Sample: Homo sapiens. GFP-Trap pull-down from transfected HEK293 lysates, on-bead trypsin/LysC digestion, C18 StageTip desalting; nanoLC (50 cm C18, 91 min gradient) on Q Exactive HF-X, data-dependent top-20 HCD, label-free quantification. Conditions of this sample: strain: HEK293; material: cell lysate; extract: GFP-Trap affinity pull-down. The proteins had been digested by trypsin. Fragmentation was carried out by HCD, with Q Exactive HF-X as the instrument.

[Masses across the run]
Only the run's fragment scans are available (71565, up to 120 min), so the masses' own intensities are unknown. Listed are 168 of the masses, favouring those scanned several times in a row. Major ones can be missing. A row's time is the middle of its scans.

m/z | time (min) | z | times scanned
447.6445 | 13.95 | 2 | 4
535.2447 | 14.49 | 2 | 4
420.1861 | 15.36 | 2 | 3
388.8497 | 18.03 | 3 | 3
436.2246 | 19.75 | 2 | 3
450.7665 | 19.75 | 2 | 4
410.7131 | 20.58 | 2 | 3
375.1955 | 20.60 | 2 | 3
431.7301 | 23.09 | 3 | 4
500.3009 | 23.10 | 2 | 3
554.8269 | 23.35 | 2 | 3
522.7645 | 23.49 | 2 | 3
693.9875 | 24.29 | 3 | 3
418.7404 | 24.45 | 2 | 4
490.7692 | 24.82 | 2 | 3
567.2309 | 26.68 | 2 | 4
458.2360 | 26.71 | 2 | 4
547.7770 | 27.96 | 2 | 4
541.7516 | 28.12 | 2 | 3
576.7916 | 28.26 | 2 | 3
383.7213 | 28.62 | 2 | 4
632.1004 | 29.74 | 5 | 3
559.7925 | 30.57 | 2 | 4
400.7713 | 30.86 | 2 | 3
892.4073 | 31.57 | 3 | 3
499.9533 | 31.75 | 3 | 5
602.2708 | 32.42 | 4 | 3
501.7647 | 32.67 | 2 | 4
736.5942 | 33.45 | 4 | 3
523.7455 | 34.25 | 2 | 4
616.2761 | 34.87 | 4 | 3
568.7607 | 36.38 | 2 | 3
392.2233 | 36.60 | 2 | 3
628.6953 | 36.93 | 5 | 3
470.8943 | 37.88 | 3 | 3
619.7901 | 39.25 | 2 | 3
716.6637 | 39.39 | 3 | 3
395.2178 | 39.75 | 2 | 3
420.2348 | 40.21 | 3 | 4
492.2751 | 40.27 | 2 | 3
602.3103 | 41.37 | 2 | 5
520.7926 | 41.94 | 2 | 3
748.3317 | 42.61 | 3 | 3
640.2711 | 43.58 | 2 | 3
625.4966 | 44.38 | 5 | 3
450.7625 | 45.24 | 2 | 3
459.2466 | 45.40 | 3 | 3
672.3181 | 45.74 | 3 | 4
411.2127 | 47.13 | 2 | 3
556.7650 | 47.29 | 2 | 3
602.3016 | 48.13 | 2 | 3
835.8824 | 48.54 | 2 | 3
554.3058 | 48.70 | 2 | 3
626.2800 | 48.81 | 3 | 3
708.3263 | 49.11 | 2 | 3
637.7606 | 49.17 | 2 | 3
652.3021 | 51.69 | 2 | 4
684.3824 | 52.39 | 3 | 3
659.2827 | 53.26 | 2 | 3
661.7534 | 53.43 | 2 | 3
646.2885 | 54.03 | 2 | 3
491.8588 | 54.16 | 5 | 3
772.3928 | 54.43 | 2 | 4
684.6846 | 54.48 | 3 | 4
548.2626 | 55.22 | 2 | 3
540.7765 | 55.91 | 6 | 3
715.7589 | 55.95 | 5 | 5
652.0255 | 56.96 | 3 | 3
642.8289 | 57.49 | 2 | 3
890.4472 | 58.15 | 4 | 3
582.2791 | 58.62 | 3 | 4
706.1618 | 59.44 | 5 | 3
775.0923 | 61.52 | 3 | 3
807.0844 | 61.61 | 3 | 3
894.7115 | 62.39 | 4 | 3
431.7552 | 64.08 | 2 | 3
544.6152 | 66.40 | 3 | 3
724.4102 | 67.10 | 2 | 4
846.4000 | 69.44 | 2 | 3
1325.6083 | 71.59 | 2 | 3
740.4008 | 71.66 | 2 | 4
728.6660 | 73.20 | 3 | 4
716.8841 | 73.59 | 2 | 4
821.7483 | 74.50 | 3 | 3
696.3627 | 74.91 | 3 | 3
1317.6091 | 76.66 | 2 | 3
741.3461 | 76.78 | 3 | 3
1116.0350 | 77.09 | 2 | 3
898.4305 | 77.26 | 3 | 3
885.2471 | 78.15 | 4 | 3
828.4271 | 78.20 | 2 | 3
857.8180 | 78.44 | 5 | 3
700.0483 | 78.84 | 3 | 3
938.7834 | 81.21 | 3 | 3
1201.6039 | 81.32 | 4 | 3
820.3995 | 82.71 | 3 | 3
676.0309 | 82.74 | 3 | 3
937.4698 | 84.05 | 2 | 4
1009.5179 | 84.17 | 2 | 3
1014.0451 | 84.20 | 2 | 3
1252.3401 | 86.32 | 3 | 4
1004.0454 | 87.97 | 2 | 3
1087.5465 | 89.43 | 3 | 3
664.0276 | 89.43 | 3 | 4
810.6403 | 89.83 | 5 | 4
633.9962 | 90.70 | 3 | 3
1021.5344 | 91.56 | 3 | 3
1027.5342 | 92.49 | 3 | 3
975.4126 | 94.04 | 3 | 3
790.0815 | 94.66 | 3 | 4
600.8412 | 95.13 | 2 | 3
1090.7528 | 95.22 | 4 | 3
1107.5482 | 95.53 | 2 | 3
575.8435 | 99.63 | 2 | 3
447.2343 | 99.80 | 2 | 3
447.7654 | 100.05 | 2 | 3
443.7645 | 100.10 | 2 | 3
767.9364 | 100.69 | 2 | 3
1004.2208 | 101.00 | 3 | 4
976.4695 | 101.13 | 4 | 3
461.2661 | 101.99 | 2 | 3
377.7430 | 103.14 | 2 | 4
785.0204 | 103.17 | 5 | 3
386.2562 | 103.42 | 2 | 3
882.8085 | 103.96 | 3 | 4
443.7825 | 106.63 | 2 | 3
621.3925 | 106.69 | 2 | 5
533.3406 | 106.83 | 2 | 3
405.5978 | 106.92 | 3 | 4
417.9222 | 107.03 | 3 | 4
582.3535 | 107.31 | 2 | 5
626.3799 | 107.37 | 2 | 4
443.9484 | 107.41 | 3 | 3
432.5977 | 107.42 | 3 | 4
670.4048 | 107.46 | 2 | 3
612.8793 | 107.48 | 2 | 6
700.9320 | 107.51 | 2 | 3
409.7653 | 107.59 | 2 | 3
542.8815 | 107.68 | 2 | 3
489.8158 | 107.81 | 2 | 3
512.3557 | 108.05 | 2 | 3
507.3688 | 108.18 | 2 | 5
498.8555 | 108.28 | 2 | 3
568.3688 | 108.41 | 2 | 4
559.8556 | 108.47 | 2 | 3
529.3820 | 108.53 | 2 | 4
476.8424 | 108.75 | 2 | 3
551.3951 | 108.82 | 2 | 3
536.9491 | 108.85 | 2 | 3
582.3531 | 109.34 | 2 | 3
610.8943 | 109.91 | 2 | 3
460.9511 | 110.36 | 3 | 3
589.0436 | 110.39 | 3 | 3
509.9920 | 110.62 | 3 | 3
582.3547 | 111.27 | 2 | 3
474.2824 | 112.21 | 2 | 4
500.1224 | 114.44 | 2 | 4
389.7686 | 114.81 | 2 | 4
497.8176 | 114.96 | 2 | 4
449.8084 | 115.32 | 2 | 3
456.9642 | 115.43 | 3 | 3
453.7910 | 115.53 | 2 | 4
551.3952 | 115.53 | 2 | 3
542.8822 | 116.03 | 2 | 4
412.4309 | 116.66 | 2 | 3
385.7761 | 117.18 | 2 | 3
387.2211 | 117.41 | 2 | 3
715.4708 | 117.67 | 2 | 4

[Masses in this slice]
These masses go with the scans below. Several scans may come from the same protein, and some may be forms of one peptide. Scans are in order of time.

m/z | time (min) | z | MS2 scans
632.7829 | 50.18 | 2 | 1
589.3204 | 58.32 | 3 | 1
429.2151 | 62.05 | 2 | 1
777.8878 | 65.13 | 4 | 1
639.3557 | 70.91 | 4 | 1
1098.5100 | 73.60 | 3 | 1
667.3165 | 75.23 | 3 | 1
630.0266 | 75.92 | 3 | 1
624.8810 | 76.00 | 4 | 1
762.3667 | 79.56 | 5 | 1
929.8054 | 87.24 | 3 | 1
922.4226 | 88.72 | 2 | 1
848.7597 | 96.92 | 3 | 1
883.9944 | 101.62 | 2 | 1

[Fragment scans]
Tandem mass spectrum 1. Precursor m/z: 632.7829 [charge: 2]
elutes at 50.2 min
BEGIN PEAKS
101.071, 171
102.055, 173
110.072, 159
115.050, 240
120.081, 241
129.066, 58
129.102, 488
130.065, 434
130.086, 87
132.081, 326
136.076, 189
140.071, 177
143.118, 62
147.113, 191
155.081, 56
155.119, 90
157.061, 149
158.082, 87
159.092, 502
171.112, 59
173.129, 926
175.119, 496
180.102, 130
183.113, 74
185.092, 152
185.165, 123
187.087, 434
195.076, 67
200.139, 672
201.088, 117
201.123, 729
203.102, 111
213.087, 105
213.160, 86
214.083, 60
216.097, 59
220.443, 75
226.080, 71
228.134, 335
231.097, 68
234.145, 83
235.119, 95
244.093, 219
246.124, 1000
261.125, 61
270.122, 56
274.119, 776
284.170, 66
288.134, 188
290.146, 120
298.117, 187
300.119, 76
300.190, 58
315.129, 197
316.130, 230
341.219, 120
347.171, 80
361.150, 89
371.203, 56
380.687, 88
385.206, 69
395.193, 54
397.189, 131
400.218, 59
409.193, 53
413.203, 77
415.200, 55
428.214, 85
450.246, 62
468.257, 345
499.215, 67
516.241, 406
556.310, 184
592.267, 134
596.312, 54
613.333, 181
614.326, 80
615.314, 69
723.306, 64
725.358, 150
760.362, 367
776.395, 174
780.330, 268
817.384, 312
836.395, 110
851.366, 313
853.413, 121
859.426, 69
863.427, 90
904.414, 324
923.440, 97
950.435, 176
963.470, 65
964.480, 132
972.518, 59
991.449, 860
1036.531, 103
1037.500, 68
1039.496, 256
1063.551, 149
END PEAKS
Labelled peaks:
ion	m/z
y1 +R	175.119
y2 +D	290.146
y4 +PE	516.241
y6 +PF	760.362
y6^2+	380.687
y7 +G	817.384
y7^2+	409.193
y8 +S	904.414
y9 +S	991.449
b2 +SW	274.119
b3 +S	361.150
y4-NH3	499.215
a2	246.124
Imm-E	102.055
Imm-F	120.081
Imm-W	159.092
Top candidate: SWSSGPFPEDR (0.99)
Another precursor seems to contribute: ETSLAENIWQEQPHSK [z=3] - y1 147.113, b2 231.097, y2 234.145, y3 371.203, y4 468.257, y5 596.312, y6 725.358, y7 853.413, y8 1039.496

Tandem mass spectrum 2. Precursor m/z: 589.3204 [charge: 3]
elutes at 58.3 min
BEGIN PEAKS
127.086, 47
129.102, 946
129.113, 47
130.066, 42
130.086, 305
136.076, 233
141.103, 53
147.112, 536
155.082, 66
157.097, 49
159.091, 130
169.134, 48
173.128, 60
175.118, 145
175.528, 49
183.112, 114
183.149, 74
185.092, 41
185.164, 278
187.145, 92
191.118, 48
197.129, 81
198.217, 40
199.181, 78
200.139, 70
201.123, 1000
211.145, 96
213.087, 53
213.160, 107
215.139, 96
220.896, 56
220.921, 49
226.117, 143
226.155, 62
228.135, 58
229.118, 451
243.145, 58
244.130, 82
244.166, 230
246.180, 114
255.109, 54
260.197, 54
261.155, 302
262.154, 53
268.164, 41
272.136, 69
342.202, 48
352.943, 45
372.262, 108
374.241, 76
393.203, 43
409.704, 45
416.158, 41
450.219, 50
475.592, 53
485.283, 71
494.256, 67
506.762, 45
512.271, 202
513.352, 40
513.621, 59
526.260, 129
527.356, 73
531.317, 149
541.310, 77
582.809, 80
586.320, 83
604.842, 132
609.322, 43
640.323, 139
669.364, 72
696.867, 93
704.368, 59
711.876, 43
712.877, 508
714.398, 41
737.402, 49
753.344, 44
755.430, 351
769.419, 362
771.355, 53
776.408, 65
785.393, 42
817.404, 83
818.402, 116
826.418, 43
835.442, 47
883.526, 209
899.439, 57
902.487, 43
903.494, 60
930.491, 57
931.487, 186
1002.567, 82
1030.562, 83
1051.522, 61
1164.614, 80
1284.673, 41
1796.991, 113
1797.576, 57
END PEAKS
Labelled peaks:
ion	m/z
y1 +K	147.112
y2 +N	261.155
y3 +I	374.241
y4^2+ +L	244.166
y10^2+	604.842
y11^2+ +E	669.364
y12^2+ +S	712.877
y13^2+ +I	769.419
b2 +DL	229.118
b3 +I	342.202
b11^2+	640.323
b12^2+ +L	696.867
y1-H2O	129.102
y1-NH3	130.086
y2-H2O	243.145
y2-NH3	244.130
y12-NH3^2+	704.368
a2	201.123
Imm-R	129.113
Top candidate: DLISEHRGLEELINK (0.99)

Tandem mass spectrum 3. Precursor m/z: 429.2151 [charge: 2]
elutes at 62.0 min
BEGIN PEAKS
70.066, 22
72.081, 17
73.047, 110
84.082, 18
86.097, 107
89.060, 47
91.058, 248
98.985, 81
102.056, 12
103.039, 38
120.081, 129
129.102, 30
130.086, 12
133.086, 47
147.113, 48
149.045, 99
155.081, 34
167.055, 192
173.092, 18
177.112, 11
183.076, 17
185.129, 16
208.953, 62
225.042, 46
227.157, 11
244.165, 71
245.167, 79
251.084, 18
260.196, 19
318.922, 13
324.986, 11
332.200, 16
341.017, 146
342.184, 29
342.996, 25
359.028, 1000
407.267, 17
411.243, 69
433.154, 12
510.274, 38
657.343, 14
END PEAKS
Labelled peaks:
ion	m/z
y1 +K	147.113
y2 +L	260.196
y3 +F	407.267
y4 +C	510.274
y5 +F	657.343
y1-H2O	129.102
y1-NH3	130.086
b2-H2O	183.076
b4-H2O	433.154
a1	102.056
a2	173.092
Imm-K-NH3	84.082
Imm-L/I	86.097
Imm-F	120.081
Top candidate: EAFCFLK (0.90)

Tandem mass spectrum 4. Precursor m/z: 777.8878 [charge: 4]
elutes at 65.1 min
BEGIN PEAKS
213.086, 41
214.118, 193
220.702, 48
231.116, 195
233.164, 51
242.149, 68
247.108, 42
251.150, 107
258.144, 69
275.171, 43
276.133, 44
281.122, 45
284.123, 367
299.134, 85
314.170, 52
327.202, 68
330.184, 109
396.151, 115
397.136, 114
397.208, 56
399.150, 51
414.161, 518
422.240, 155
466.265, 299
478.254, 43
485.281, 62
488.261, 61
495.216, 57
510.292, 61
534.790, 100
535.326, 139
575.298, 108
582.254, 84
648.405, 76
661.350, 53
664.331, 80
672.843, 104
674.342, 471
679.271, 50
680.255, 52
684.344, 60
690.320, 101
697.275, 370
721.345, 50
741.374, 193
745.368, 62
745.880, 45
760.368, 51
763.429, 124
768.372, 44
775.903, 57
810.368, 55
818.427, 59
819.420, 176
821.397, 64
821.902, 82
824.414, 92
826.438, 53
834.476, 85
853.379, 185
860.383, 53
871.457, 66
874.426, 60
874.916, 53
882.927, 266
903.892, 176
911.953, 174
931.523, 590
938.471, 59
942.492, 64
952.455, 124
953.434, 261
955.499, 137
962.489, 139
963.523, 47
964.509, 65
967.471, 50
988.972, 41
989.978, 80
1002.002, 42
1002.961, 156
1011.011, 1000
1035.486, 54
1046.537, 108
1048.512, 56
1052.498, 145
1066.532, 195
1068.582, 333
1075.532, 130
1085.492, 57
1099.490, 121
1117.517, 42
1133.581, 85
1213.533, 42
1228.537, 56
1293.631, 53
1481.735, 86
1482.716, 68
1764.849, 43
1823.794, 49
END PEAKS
Labelled peaks:
ion	m/z
y2 +QK	275.171
y3 +F	422.240
y5 +LI	648.405
y6 +D	763.429
y7 +A	834.476
y8 +P	931.523
y8^2+	466.265
y9 +D	1046.537
y10 +S	1133.581
y12^2+ +PN	672.843
b2 +IH	251.150
b5 +KGV	535.326
b8 +YQE	955.499
b8^2+	478.254
b9 +L	1068.582
b9^2+	534.790
b13	1481.735
b13^2+	741.374
b16 +PAD	1764.849
b16^2+	882.927
y2-NH3	258.144
y12-NH3^2+	664.331
y13-H2O^2+	721.345
b8-NH3	938.471
b16-NH3^2+	874.426
int. PNS-H2O	281.122
int. DPA	284.123
int. PNS	299.134
int. PADL	397.208
int. DPAD	399.150
int. PNSD	414.161
int. PADPN	495.216
int. PADLI	510.292
int. PNSDPA	582.254
Top candidate: IHKGVYQELPNSDPADPNSDPADLIFQK (0.99)
Another precursor seems to contribute: ALEPTGQSGEAVKELYSQLGEK [z=3] - b3 314.170, y6 661.350, y7 824.414, y9 1066.532

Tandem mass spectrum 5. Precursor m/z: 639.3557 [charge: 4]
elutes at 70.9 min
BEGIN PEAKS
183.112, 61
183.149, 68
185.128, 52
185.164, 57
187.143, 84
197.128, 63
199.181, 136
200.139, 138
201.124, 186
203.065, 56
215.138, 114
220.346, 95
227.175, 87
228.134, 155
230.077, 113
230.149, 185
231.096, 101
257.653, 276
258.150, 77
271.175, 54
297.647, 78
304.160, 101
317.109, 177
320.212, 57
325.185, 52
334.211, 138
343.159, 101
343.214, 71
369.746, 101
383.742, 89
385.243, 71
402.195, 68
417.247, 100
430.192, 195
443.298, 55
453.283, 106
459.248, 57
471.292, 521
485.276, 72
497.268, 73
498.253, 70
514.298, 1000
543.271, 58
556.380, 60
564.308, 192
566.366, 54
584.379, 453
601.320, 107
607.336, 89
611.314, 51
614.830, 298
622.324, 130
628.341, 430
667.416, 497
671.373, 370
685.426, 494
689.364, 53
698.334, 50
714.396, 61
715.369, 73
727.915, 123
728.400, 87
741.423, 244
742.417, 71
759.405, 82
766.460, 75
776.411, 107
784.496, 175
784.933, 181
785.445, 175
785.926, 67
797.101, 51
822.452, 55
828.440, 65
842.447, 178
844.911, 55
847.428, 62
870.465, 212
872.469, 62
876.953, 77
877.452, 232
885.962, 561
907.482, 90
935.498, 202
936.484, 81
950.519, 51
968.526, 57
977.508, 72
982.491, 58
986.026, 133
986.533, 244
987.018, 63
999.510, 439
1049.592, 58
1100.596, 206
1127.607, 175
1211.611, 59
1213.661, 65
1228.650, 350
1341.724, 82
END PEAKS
Labelled peaks: no ion series assigned
Top candidate: unassigned

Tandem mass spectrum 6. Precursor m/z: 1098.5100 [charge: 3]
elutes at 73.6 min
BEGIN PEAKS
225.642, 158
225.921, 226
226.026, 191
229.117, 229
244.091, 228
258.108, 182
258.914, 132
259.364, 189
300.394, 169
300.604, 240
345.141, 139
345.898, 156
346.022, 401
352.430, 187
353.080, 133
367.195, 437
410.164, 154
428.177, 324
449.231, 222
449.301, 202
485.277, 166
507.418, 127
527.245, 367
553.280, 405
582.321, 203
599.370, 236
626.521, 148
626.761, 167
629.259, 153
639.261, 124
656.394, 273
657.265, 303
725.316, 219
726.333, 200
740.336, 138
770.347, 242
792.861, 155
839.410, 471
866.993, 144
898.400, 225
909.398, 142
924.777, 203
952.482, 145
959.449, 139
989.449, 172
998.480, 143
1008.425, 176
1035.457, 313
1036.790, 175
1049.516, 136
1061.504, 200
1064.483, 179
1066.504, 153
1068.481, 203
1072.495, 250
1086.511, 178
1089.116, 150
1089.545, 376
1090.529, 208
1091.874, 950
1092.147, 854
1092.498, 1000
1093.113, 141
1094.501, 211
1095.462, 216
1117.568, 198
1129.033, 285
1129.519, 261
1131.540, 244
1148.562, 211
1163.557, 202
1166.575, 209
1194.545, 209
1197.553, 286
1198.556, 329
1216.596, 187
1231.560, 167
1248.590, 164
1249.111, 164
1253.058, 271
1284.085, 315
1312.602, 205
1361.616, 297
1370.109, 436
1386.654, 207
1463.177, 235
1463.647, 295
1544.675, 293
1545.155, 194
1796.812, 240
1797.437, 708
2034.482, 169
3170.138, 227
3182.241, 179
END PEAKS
Labelled peaks:
ion	m/z
y3 +YGK	367.195
y4 +W	553.280
y6 +GD	725.316
y18^2+	1072.495
y19^2+ +I	1129.033
y20^2+ +H	1197.553
y23^2+ +HIQ	1386.654
b2 +EN	244.091
b5 +FEH	657.265
b6 +I	770.347
b7 +Q	898.400
b8 +H	1035.457
b9 +I	1148.562
b21^2+	1284.085
b22^2+ +G	1312.602
b23^2+ +D	1370.109
b24^2+ +W	1463.177
b25^2+ +Y	1544.675
y21-NH3^2+	1253.058
b5-H2O	639.261
b9-NH3	1131.540
b23-NH3^2+	1361.616
parent-NH3^3+	1092.147
Top candidate: ENFEHIQHIVIDEAQN[Deamidated]FRTEDGDWYGK at M+2 (0.50) / ENFEHIQHIVIDEAQ[Deamidated]NFRTEDGDWYGK at M+2 (0.30)

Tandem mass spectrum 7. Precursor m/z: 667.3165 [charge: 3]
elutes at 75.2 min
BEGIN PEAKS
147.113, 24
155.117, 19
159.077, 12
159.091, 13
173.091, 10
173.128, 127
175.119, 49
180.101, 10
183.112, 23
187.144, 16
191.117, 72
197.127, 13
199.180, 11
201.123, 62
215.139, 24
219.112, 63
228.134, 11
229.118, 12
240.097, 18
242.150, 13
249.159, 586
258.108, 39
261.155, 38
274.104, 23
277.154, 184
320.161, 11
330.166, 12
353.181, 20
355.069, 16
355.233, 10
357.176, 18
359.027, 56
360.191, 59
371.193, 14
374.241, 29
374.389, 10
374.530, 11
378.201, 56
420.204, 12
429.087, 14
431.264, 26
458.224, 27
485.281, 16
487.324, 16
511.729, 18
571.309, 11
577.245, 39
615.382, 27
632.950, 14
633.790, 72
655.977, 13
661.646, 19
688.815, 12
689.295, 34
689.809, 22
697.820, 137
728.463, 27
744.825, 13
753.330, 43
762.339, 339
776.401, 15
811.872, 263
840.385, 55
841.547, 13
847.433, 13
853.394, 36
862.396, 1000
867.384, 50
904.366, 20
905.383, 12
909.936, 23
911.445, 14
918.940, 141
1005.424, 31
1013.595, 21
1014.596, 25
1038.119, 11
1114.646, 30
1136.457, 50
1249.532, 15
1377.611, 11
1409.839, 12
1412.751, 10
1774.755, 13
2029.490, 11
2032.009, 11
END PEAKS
Labelled peaks:
ion	m/z
y1 +R	175.119
y10^2+	577.245
y11^2+ +I	633.790
y12^2+ +Q	697.820
y13^2+ +E	762.339
y14^2+ +V	811.872
y15^2+ +T	862.396
y16^2+ +L	918.940
b2 +YL	277.154
b3 +T	378.201
y10-NH3	1136.457
y12-NH3	1377.611
y12-H2O^2+	688.815
y13-H2O^2+	753.330
y15-H2O^2+	853.394
y16-H2O^2+	909.936
b3-H2O	360.191
a2	249.159
parent-NH3^3+	661.646
int. TV-CO	173.128
int. TV-H2O	183.112
int. LT-CO	187.144
int. LT-H2O	197.127
int. TV	201.123
int. LT	215.139
int. VE	229.118
int. EQ-H2O	240.097
int. QI	242.150
int. EQ	258.108
int. TVE	330.166
int. EQI-H2O	353.181
int. VEQ	357.176
int. EQI	371.193
int. TVEQ	458.224
Top candidate: YLTVEQIM[Oxidation]T[Dehydrated]CVADTCRR (0.30) / YLTVEQIM[Oxidation]TCVADT[Dehydrated]CRR (0.30) / YLTVEQIM[Oxidation]TCVAD[Dehydrated]TCRR (0.25)

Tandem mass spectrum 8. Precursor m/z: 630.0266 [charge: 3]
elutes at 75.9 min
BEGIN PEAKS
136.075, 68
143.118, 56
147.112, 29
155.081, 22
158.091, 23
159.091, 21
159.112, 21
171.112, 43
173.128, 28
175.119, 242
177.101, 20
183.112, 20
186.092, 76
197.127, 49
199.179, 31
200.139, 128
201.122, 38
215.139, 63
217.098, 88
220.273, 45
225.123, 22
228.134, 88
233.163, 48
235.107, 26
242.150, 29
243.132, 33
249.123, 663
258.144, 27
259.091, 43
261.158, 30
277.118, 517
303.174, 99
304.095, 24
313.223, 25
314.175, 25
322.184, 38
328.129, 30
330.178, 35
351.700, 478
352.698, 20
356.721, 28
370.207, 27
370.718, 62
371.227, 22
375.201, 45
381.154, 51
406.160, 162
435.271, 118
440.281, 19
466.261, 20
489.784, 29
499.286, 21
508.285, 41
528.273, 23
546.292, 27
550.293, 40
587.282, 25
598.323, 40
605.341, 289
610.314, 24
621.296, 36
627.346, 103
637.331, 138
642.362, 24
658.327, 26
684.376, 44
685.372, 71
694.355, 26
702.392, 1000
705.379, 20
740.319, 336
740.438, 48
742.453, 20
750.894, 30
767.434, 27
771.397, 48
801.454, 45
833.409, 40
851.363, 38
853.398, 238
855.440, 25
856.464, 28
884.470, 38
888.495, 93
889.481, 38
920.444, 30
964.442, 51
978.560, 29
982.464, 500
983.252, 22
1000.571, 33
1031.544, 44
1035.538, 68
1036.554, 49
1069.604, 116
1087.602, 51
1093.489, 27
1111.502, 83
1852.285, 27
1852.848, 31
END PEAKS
Labelled peaks:
ion	m/z
y1 +R	175.119
y4 +GYL	508.285
y5 +P	605.341
y5^2+	303.174
y6 +P	702.392
y6^2+	351.700
y7 +V	801.454
y8 +S	888.495
b2 +KE	258.144
b3 +L	371.227
b4 +Q	499.286
b5 +Q	627.346
b5^2+	314.175
b6 +L	740.438
b6^2+	370.718
b8 +LF	1000.571
b9 +S	1087.602
b11^2+ +VP	642.362
y1-NH3	158.091
y6-NH3	685.372
b5-NH3	610.314
b9-H2O	1069.604
int. LQQ	370.207
Imm-Y	136.075
Top candidate: KELQQLLFSVPPGYLR (0.99)
Another precursor seems to contribute: FEELCSDLFR [z=2] - b2 277.118, y2 322.184, b3 406.160, y3 435.271, y4 550.293, y5 637.331, y8 982.464, y9 1111.502

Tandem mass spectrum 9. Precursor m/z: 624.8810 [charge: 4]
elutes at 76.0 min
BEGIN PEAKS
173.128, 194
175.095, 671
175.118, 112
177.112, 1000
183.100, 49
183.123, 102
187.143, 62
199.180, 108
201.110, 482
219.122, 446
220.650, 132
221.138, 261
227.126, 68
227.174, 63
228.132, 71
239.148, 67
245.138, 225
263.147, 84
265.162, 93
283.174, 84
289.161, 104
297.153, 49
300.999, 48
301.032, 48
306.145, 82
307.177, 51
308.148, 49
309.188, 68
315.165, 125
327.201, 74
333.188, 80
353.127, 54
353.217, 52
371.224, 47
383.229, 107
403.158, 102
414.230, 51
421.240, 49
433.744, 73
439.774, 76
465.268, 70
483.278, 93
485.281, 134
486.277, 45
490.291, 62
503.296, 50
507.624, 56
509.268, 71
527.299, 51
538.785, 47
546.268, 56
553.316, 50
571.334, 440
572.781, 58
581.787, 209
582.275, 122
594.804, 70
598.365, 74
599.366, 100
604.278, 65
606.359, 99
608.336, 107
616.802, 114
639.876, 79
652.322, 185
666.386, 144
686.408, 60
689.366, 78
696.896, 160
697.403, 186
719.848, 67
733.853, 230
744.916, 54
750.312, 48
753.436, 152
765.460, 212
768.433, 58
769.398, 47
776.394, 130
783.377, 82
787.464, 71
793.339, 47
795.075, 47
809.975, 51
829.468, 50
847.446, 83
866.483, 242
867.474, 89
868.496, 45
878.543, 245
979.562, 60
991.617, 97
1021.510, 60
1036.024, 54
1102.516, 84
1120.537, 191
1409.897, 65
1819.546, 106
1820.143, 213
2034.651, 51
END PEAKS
Labelled peaks:
ion	m/z
y1 +R	175.118
y7	866.483
y7^2+	433.744
y8 +L	979.562
y8^2+	490.291
y11^2+ +SIV	639.876
y12^2+ +N	696.896
y13^2+ +L	753.436
y14^2+ +I	809.975
b6	666.386
b7 +V	765.460
b7^2+	383.229
b8 +L	878.543
b8^2+	439.774
b9 +I	991.617
y13-NH3^2+	744.916
b2-NH3	239.148
y12^2+ M+1	697.403
Top candidate: VRIPAEVLILNSIVLPHKELSR (0.90)

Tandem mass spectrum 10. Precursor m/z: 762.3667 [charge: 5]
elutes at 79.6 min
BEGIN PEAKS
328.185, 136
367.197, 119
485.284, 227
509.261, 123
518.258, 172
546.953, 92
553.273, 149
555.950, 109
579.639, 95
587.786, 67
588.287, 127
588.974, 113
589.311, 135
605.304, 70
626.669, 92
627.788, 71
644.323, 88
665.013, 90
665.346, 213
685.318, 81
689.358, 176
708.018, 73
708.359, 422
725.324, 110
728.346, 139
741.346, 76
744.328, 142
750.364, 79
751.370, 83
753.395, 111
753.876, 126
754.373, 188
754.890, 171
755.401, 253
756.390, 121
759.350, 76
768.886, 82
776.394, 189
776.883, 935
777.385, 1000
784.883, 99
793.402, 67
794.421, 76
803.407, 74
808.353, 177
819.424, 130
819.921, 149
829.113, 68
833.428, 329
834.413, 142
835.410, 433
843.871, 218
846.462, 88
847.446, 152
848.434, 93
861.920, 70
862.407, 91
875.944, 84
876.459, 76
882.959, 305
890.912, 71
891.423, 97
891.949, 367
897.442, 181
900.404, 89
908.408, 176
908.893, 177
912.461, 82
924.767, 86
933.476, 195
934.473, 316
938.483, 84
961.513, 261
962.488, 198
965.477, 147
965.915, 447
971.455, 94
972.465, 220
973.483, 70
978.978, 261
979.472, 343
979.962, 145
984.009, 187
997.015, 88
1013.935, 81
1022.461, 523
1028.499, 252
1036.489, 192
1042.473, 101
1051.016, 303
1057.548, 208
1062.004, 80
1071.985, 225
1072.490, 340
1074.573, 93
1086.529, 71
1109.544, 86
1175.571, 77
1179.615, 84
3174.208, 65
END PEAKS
Labelled peaks:
ion	m/z
y3 +YGK	367.197
y4 +W	553.273
y6 +GD	725.324
y12^2+	744.328
y13^2+ +Q	808.353
y14^2+ +A	843.871
y15^2+ +E	908.408
y16^2+ +D	965.915
y17^2+ +I	1022.461
y18^2+ +V	1071.985
b9^2+	587.786
b10^2+ +I	644.323
b11^2+ +Q	708.359
b12^2+ +H	776.883
b12^3+	518.258
b13^2+ +I	833.428
b13^3+	555.950
b14^2+ +V	882.959
b14^3+	588.974
b15^3+ +I	626.669
b16^2+ +D	997.015
b16^3+	665.013
b17^3+ +E	708.018
b25^3+	1028.499
y17-NH3^2+	1013.935
b7-NH3	891.423
int. VID	328.185
b14^3+ M+1	589.311
b12^2+ M+1	777.385
y18^2+ M+1	1072.490
Top candidate: TFLRENFEHIQHIVIDEAQNFRTEDGDWYGK (0.90)

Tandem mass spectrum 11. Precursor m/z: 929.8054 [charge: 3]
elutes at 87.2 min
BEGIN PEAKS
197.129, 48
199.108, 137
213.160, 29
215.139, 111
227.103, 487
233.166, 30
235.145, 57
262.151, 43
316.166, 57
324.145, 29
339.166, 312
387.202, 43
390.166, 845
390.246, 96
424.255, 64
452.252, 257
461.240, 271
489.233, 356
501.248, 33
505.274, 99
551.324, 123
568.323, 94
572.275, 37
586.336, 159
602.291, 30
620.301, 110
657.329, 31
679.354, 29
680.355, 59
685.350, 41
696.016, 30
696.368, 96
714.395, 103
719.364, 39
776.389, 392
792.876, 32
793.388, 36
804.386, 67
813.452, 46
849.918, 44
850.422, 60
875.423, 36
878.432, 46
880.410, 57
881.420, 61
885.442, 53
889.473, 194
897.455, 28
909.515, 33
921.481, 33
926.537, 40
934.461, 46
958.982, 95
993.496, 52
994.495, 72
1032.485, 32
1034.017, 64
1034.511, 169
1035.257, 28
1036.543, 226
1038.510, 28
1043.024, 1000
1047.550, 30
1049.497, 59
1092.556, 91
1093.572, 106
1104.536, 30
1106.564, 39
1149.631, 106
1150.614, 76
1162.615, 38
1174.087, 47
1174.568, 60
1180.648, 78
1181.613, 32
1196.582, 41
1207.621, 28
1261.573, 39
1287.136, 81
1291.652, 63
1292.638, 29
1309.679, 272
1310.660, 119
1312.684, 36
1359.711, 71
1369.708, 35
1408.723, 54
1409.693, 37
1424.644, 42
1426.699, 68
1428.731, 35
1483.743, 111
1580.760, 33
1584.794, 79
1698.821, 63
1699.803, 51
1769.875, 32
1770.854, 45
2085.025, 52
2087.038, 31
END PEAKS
Labelled peaks:
ion	m/z
y2 +SR	262.151
y3 +K	390.246
y4 +D	505.274
y5 +D	620.301
y6 +V	719.364
y7 +G	776.389
y8 +I	889.473
y9 +F	1036.543
y10 +L	1149.631
y11 +Y	1312.684
y12 +G	1369.708
y12^2+	685.350
y14 +GG	1483.743
y15 +T	1584.794
y16 +N	1698.821
y16^2+	849.918
y17 +A	1769.875
y17^2+	885.442
y18^2+ +F	958.982
y19^2+ +A	994.495
y20 +P	2085.025
y20^2+	1043.024
y21^2+ +V	1092.556
y22^2+ +Y	1174.087
y24^2+ +PE	1287.136
b2 +TI	215.139
y5-H2O	602.291
y13-H2O	1408.723
y13-NH3	1409.693
y20-H2O^2+	1034.017
y20-NH3^2+	1034.511
b2-H2O	197.129
int. PAF	316.166
int. PAFA	387.202
int. PEY	390.166
int. PEYV	489.233
int. PAFAN	501.248
y16^2+ M+1	850.422
Top candidate: TIPEYVPAFANTGGGYLFIGVDDKSR (0.99)

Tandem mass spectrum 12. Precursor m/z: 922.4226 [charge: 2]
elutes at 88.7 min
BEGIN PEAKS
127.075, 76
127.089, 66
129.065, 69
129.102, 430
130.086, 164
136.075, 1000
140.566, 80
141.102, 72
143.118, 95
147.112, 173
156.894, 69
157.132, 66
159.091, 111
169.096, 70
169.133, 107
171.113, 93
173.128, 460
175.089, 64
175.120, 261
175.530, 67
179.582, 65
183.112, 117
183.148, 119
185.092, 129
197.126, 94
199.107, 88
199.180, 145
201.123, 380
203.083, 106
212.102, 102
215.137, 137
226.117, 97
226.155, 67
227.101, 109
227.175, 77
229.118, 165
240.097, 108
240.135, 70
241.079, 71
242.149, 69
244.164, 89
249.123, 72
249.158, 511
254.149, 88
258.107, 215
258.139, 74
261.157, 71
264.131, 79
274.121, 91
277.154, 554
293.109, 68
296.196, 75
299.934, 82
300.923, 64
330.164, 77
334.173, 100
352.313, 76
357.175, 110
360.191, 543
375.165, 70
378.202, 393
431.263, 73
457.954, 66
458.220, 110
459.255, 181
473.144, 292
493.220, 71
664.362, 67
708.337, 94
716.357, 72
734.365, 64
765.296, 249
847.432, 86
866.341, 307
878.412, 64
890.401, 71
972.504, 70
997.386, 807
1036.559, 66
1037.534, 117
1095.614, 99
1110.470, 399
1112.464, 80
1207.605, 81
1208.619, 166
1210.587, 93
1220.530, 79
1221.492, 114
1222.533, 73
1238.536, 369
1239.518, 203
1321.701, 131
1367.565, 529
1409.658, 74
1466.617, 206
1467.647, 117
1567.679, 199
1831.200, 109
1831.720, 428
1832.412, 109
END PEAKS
Labelled peaks:
ion	m/z
y1 +R	175.120
y9	997.386
y10 +I	1110.470
y11 +Q	1238.536
y12 +E	1367.565
y13 +V	1466.617
y14 +T	1567.679
b2 +YL	277.154
b3 +T	378.202
b6 +VEQ	734.365
y11-H2O	1220.530
y11-NH3	1221.492
b3-H2O	360.191
b4-H2O	459.255
b6-H2O	716.357
a2	249.158
int. CVA	274.121
int. TVE	330.164
int. VEQ	357.175
int. TVEQ	458.220
Imm-Y	136.075
Top candidate: YLTVEQIM[Oxidation]T[Dehydrated]CVADTCR (0.15) / YLTVEQIM[Oxidation]TCVADT[Dehydrated]CR (0.15) / YLTVEQIM[Oxidation]TCVAD[Dehydrated]TCR (0.10)

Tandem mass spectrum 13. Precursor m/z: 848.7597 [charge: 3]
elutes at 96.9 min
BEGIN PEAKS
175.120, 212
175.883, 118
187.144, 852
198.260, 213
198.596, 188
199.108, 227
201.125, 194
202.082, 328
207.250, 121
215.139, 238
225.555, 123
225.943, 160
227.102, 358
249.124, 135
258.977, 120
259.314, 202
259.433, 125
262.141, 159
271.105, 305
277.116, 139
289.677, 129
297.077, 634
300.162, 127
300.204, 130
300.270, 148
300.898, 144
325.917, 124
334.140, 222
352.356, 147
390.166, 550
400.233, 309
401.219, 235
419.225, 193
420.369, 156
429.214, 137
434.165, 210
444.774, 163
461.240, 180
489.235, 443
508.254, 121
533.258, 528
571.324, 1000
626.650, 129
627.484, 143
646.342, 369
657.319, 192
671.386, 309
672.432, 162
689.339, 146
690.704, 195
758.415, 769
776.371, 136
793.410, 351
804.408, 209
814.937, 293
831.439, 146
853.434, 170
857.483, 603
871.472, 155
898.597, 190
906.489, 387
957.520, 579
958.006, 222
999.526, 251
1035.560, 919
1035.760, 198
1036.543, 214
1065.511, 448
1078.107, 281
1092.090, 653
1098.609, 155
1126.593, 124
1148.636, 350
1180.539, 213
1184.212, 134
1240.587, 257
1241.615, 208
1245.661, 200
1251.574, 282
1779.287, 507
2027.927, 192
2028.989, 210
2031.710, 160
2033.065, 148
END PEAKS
Compared with scan 11, this peptide measures about 243.14 Da lighter. Recurring here: scan 11's b2. Moved by the same mass: that scan's y4 to 262.141 (y2 here), y7 to 533.258 (y5 here), y8 to 646.342 (y6 here), y9 to 793.410 (y7 here), y10 to 906.489 (y8 here).
Labelled peaks:
ion	m/z
y2 +DK	262.141
y5 +GVD	533.258
y6 +I	646.342
y7 +F	793.410
y8 +L	906.489
b2 +TI	215.139
a2	187.144
Top candidate: TIPEYVPAFANTGGGYLFIGVDDK (0.90)

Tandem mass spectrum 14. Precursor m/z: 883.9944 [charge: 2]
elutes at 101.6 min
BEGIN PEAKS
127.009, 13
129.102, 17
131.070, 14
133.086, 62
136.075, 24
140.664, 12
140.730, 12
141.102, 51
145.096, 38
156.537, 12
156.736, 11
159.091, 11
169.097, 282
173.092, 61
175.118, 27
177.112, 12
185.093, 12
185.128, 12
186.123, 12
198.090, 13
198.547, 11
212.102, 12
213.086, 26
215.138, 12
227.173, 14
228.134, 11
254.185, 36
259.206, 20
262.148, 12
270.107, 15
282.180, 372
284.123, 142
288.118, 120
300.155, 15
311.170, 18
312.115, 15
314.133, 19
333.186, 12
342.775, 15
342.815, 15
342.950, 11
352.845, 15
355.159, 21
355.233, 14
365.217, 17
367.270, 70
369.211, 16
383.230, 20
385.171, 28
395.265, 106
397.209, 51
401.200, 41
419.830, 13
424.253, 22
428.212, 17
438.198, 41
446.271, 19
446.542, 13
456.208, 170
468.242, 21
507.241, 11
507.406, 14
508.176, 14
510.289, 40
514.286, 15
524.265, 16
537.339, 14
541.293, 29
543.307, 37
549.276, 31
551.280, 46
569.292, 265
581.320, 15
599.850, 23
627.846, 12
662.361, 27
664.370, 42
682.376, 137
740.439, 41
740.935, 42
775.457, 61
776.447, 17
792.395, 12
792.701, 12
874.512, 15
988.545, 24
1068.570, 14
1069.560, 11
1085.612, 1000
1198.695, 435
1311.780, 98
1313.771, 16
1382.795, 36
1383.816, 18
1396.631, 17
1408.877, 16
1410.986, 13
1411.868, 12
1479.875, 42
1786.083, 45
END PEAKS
Labelled peaks:
ion	m/z
y1 +R	175.118
y2 +S	262.148
y3 +A	333.186
y4 +L	446.271
y5 +C	549.276
y6 +I	662.361
y7 +L	775.457
y8 +V	874.512
y10 +PN	1085.612
y10^2+	543.307
y11 +L	1198.695
y11^2+	599.850
y12 +I	1311.780
y14 +PA	1479.875
y14^2+	740.439
b2 +TA	173.092
b3 +D	288.118
b4 +P	385.171
b5 +A	456.208
b6 +I	569.292
b7 +L	682.376
b3-H2O	270.107
b5-H2O	438.198
b6-H2O	551.280
b7-H2O	664.370
a2	145.096
a5	428.212
a6	541.293
int. PA-CO	141.102
int. PA	169.097
int. DP-CO	185.093
int. AI	185.128
int. PN	212.102
int. DP	213.086
int. IL	227.173
int. PAI	282.180
int. ADP	284.123
int. PNV	311.170
int. ADPA	355.159
int. PAIL	395.265
int. DPAI	397.209
int. LPNV	424.253
int. PNVLI	537.339
y14^2+ M+1	740.935
Top candidate: TADPAILPNVLICLASR (0.99)

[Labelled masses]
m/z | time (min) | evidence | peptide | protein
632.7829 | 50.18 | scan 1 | SWSSGPFPEDR | SLFN11
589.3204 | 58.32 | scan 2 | DLISEHRGLEELINK | SLFN11
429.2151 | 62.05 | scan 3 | EAFCFLK | SLFN11
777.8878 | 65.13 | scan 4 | IHKGVYQELPNSDPADPNSDPADLIFQK | SLFN11
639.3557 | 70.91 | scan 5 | not assigned | -
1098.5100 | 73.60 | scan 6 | ENFEHIQHIVIDEAQN[Deamidated]FRTEDGDWYGK at M+2 (only a guess) | SLFN11, if the peptide is right
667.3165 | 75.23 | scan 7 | YLTVEQIM[Oxidation]T[Dehydrated]CVADTCRR (site uncertain) | SLFN11
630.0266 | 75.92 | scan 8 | KELQQLLFSVPPGYLR | SLFN11
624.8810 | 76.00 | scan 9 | VRIPAEVLILNSIVLPHKELSR | GMPPA
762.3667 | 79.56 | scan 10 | TFLRENFEHIQHIVIDEAQNFRTEDGDWYGK | SLFN11
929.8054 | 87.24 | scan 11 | TIPEYVPAFANTGGGYLFIGVDDKSR | SLFN11
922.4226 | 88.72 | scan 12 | YLTVEQIM[Oxidation]T[Dehydrated]CVADTCR (only a guess) | SLFN11, if the peptide is right
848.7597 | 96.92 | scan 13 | TIPEYVPAFANTGGGYLFIGVDDK | SLFN11
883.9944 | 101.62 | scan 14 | TADPAILPNVLICLASR | SLFN11

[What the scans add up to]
- Scans 1, 2, 3, 4, 7, 8, 10, 11, 13 and 14: 10 peptides of Schlafen family member 11 (SLFN11, Q7Z7L1). These scans cover residues 109-119, 147-153, 169-196, 230-255, 391-406, 415-429, 653-683, 782-798 and 872-888 of its 901 residues. Scans 6 and 12 may belong here too.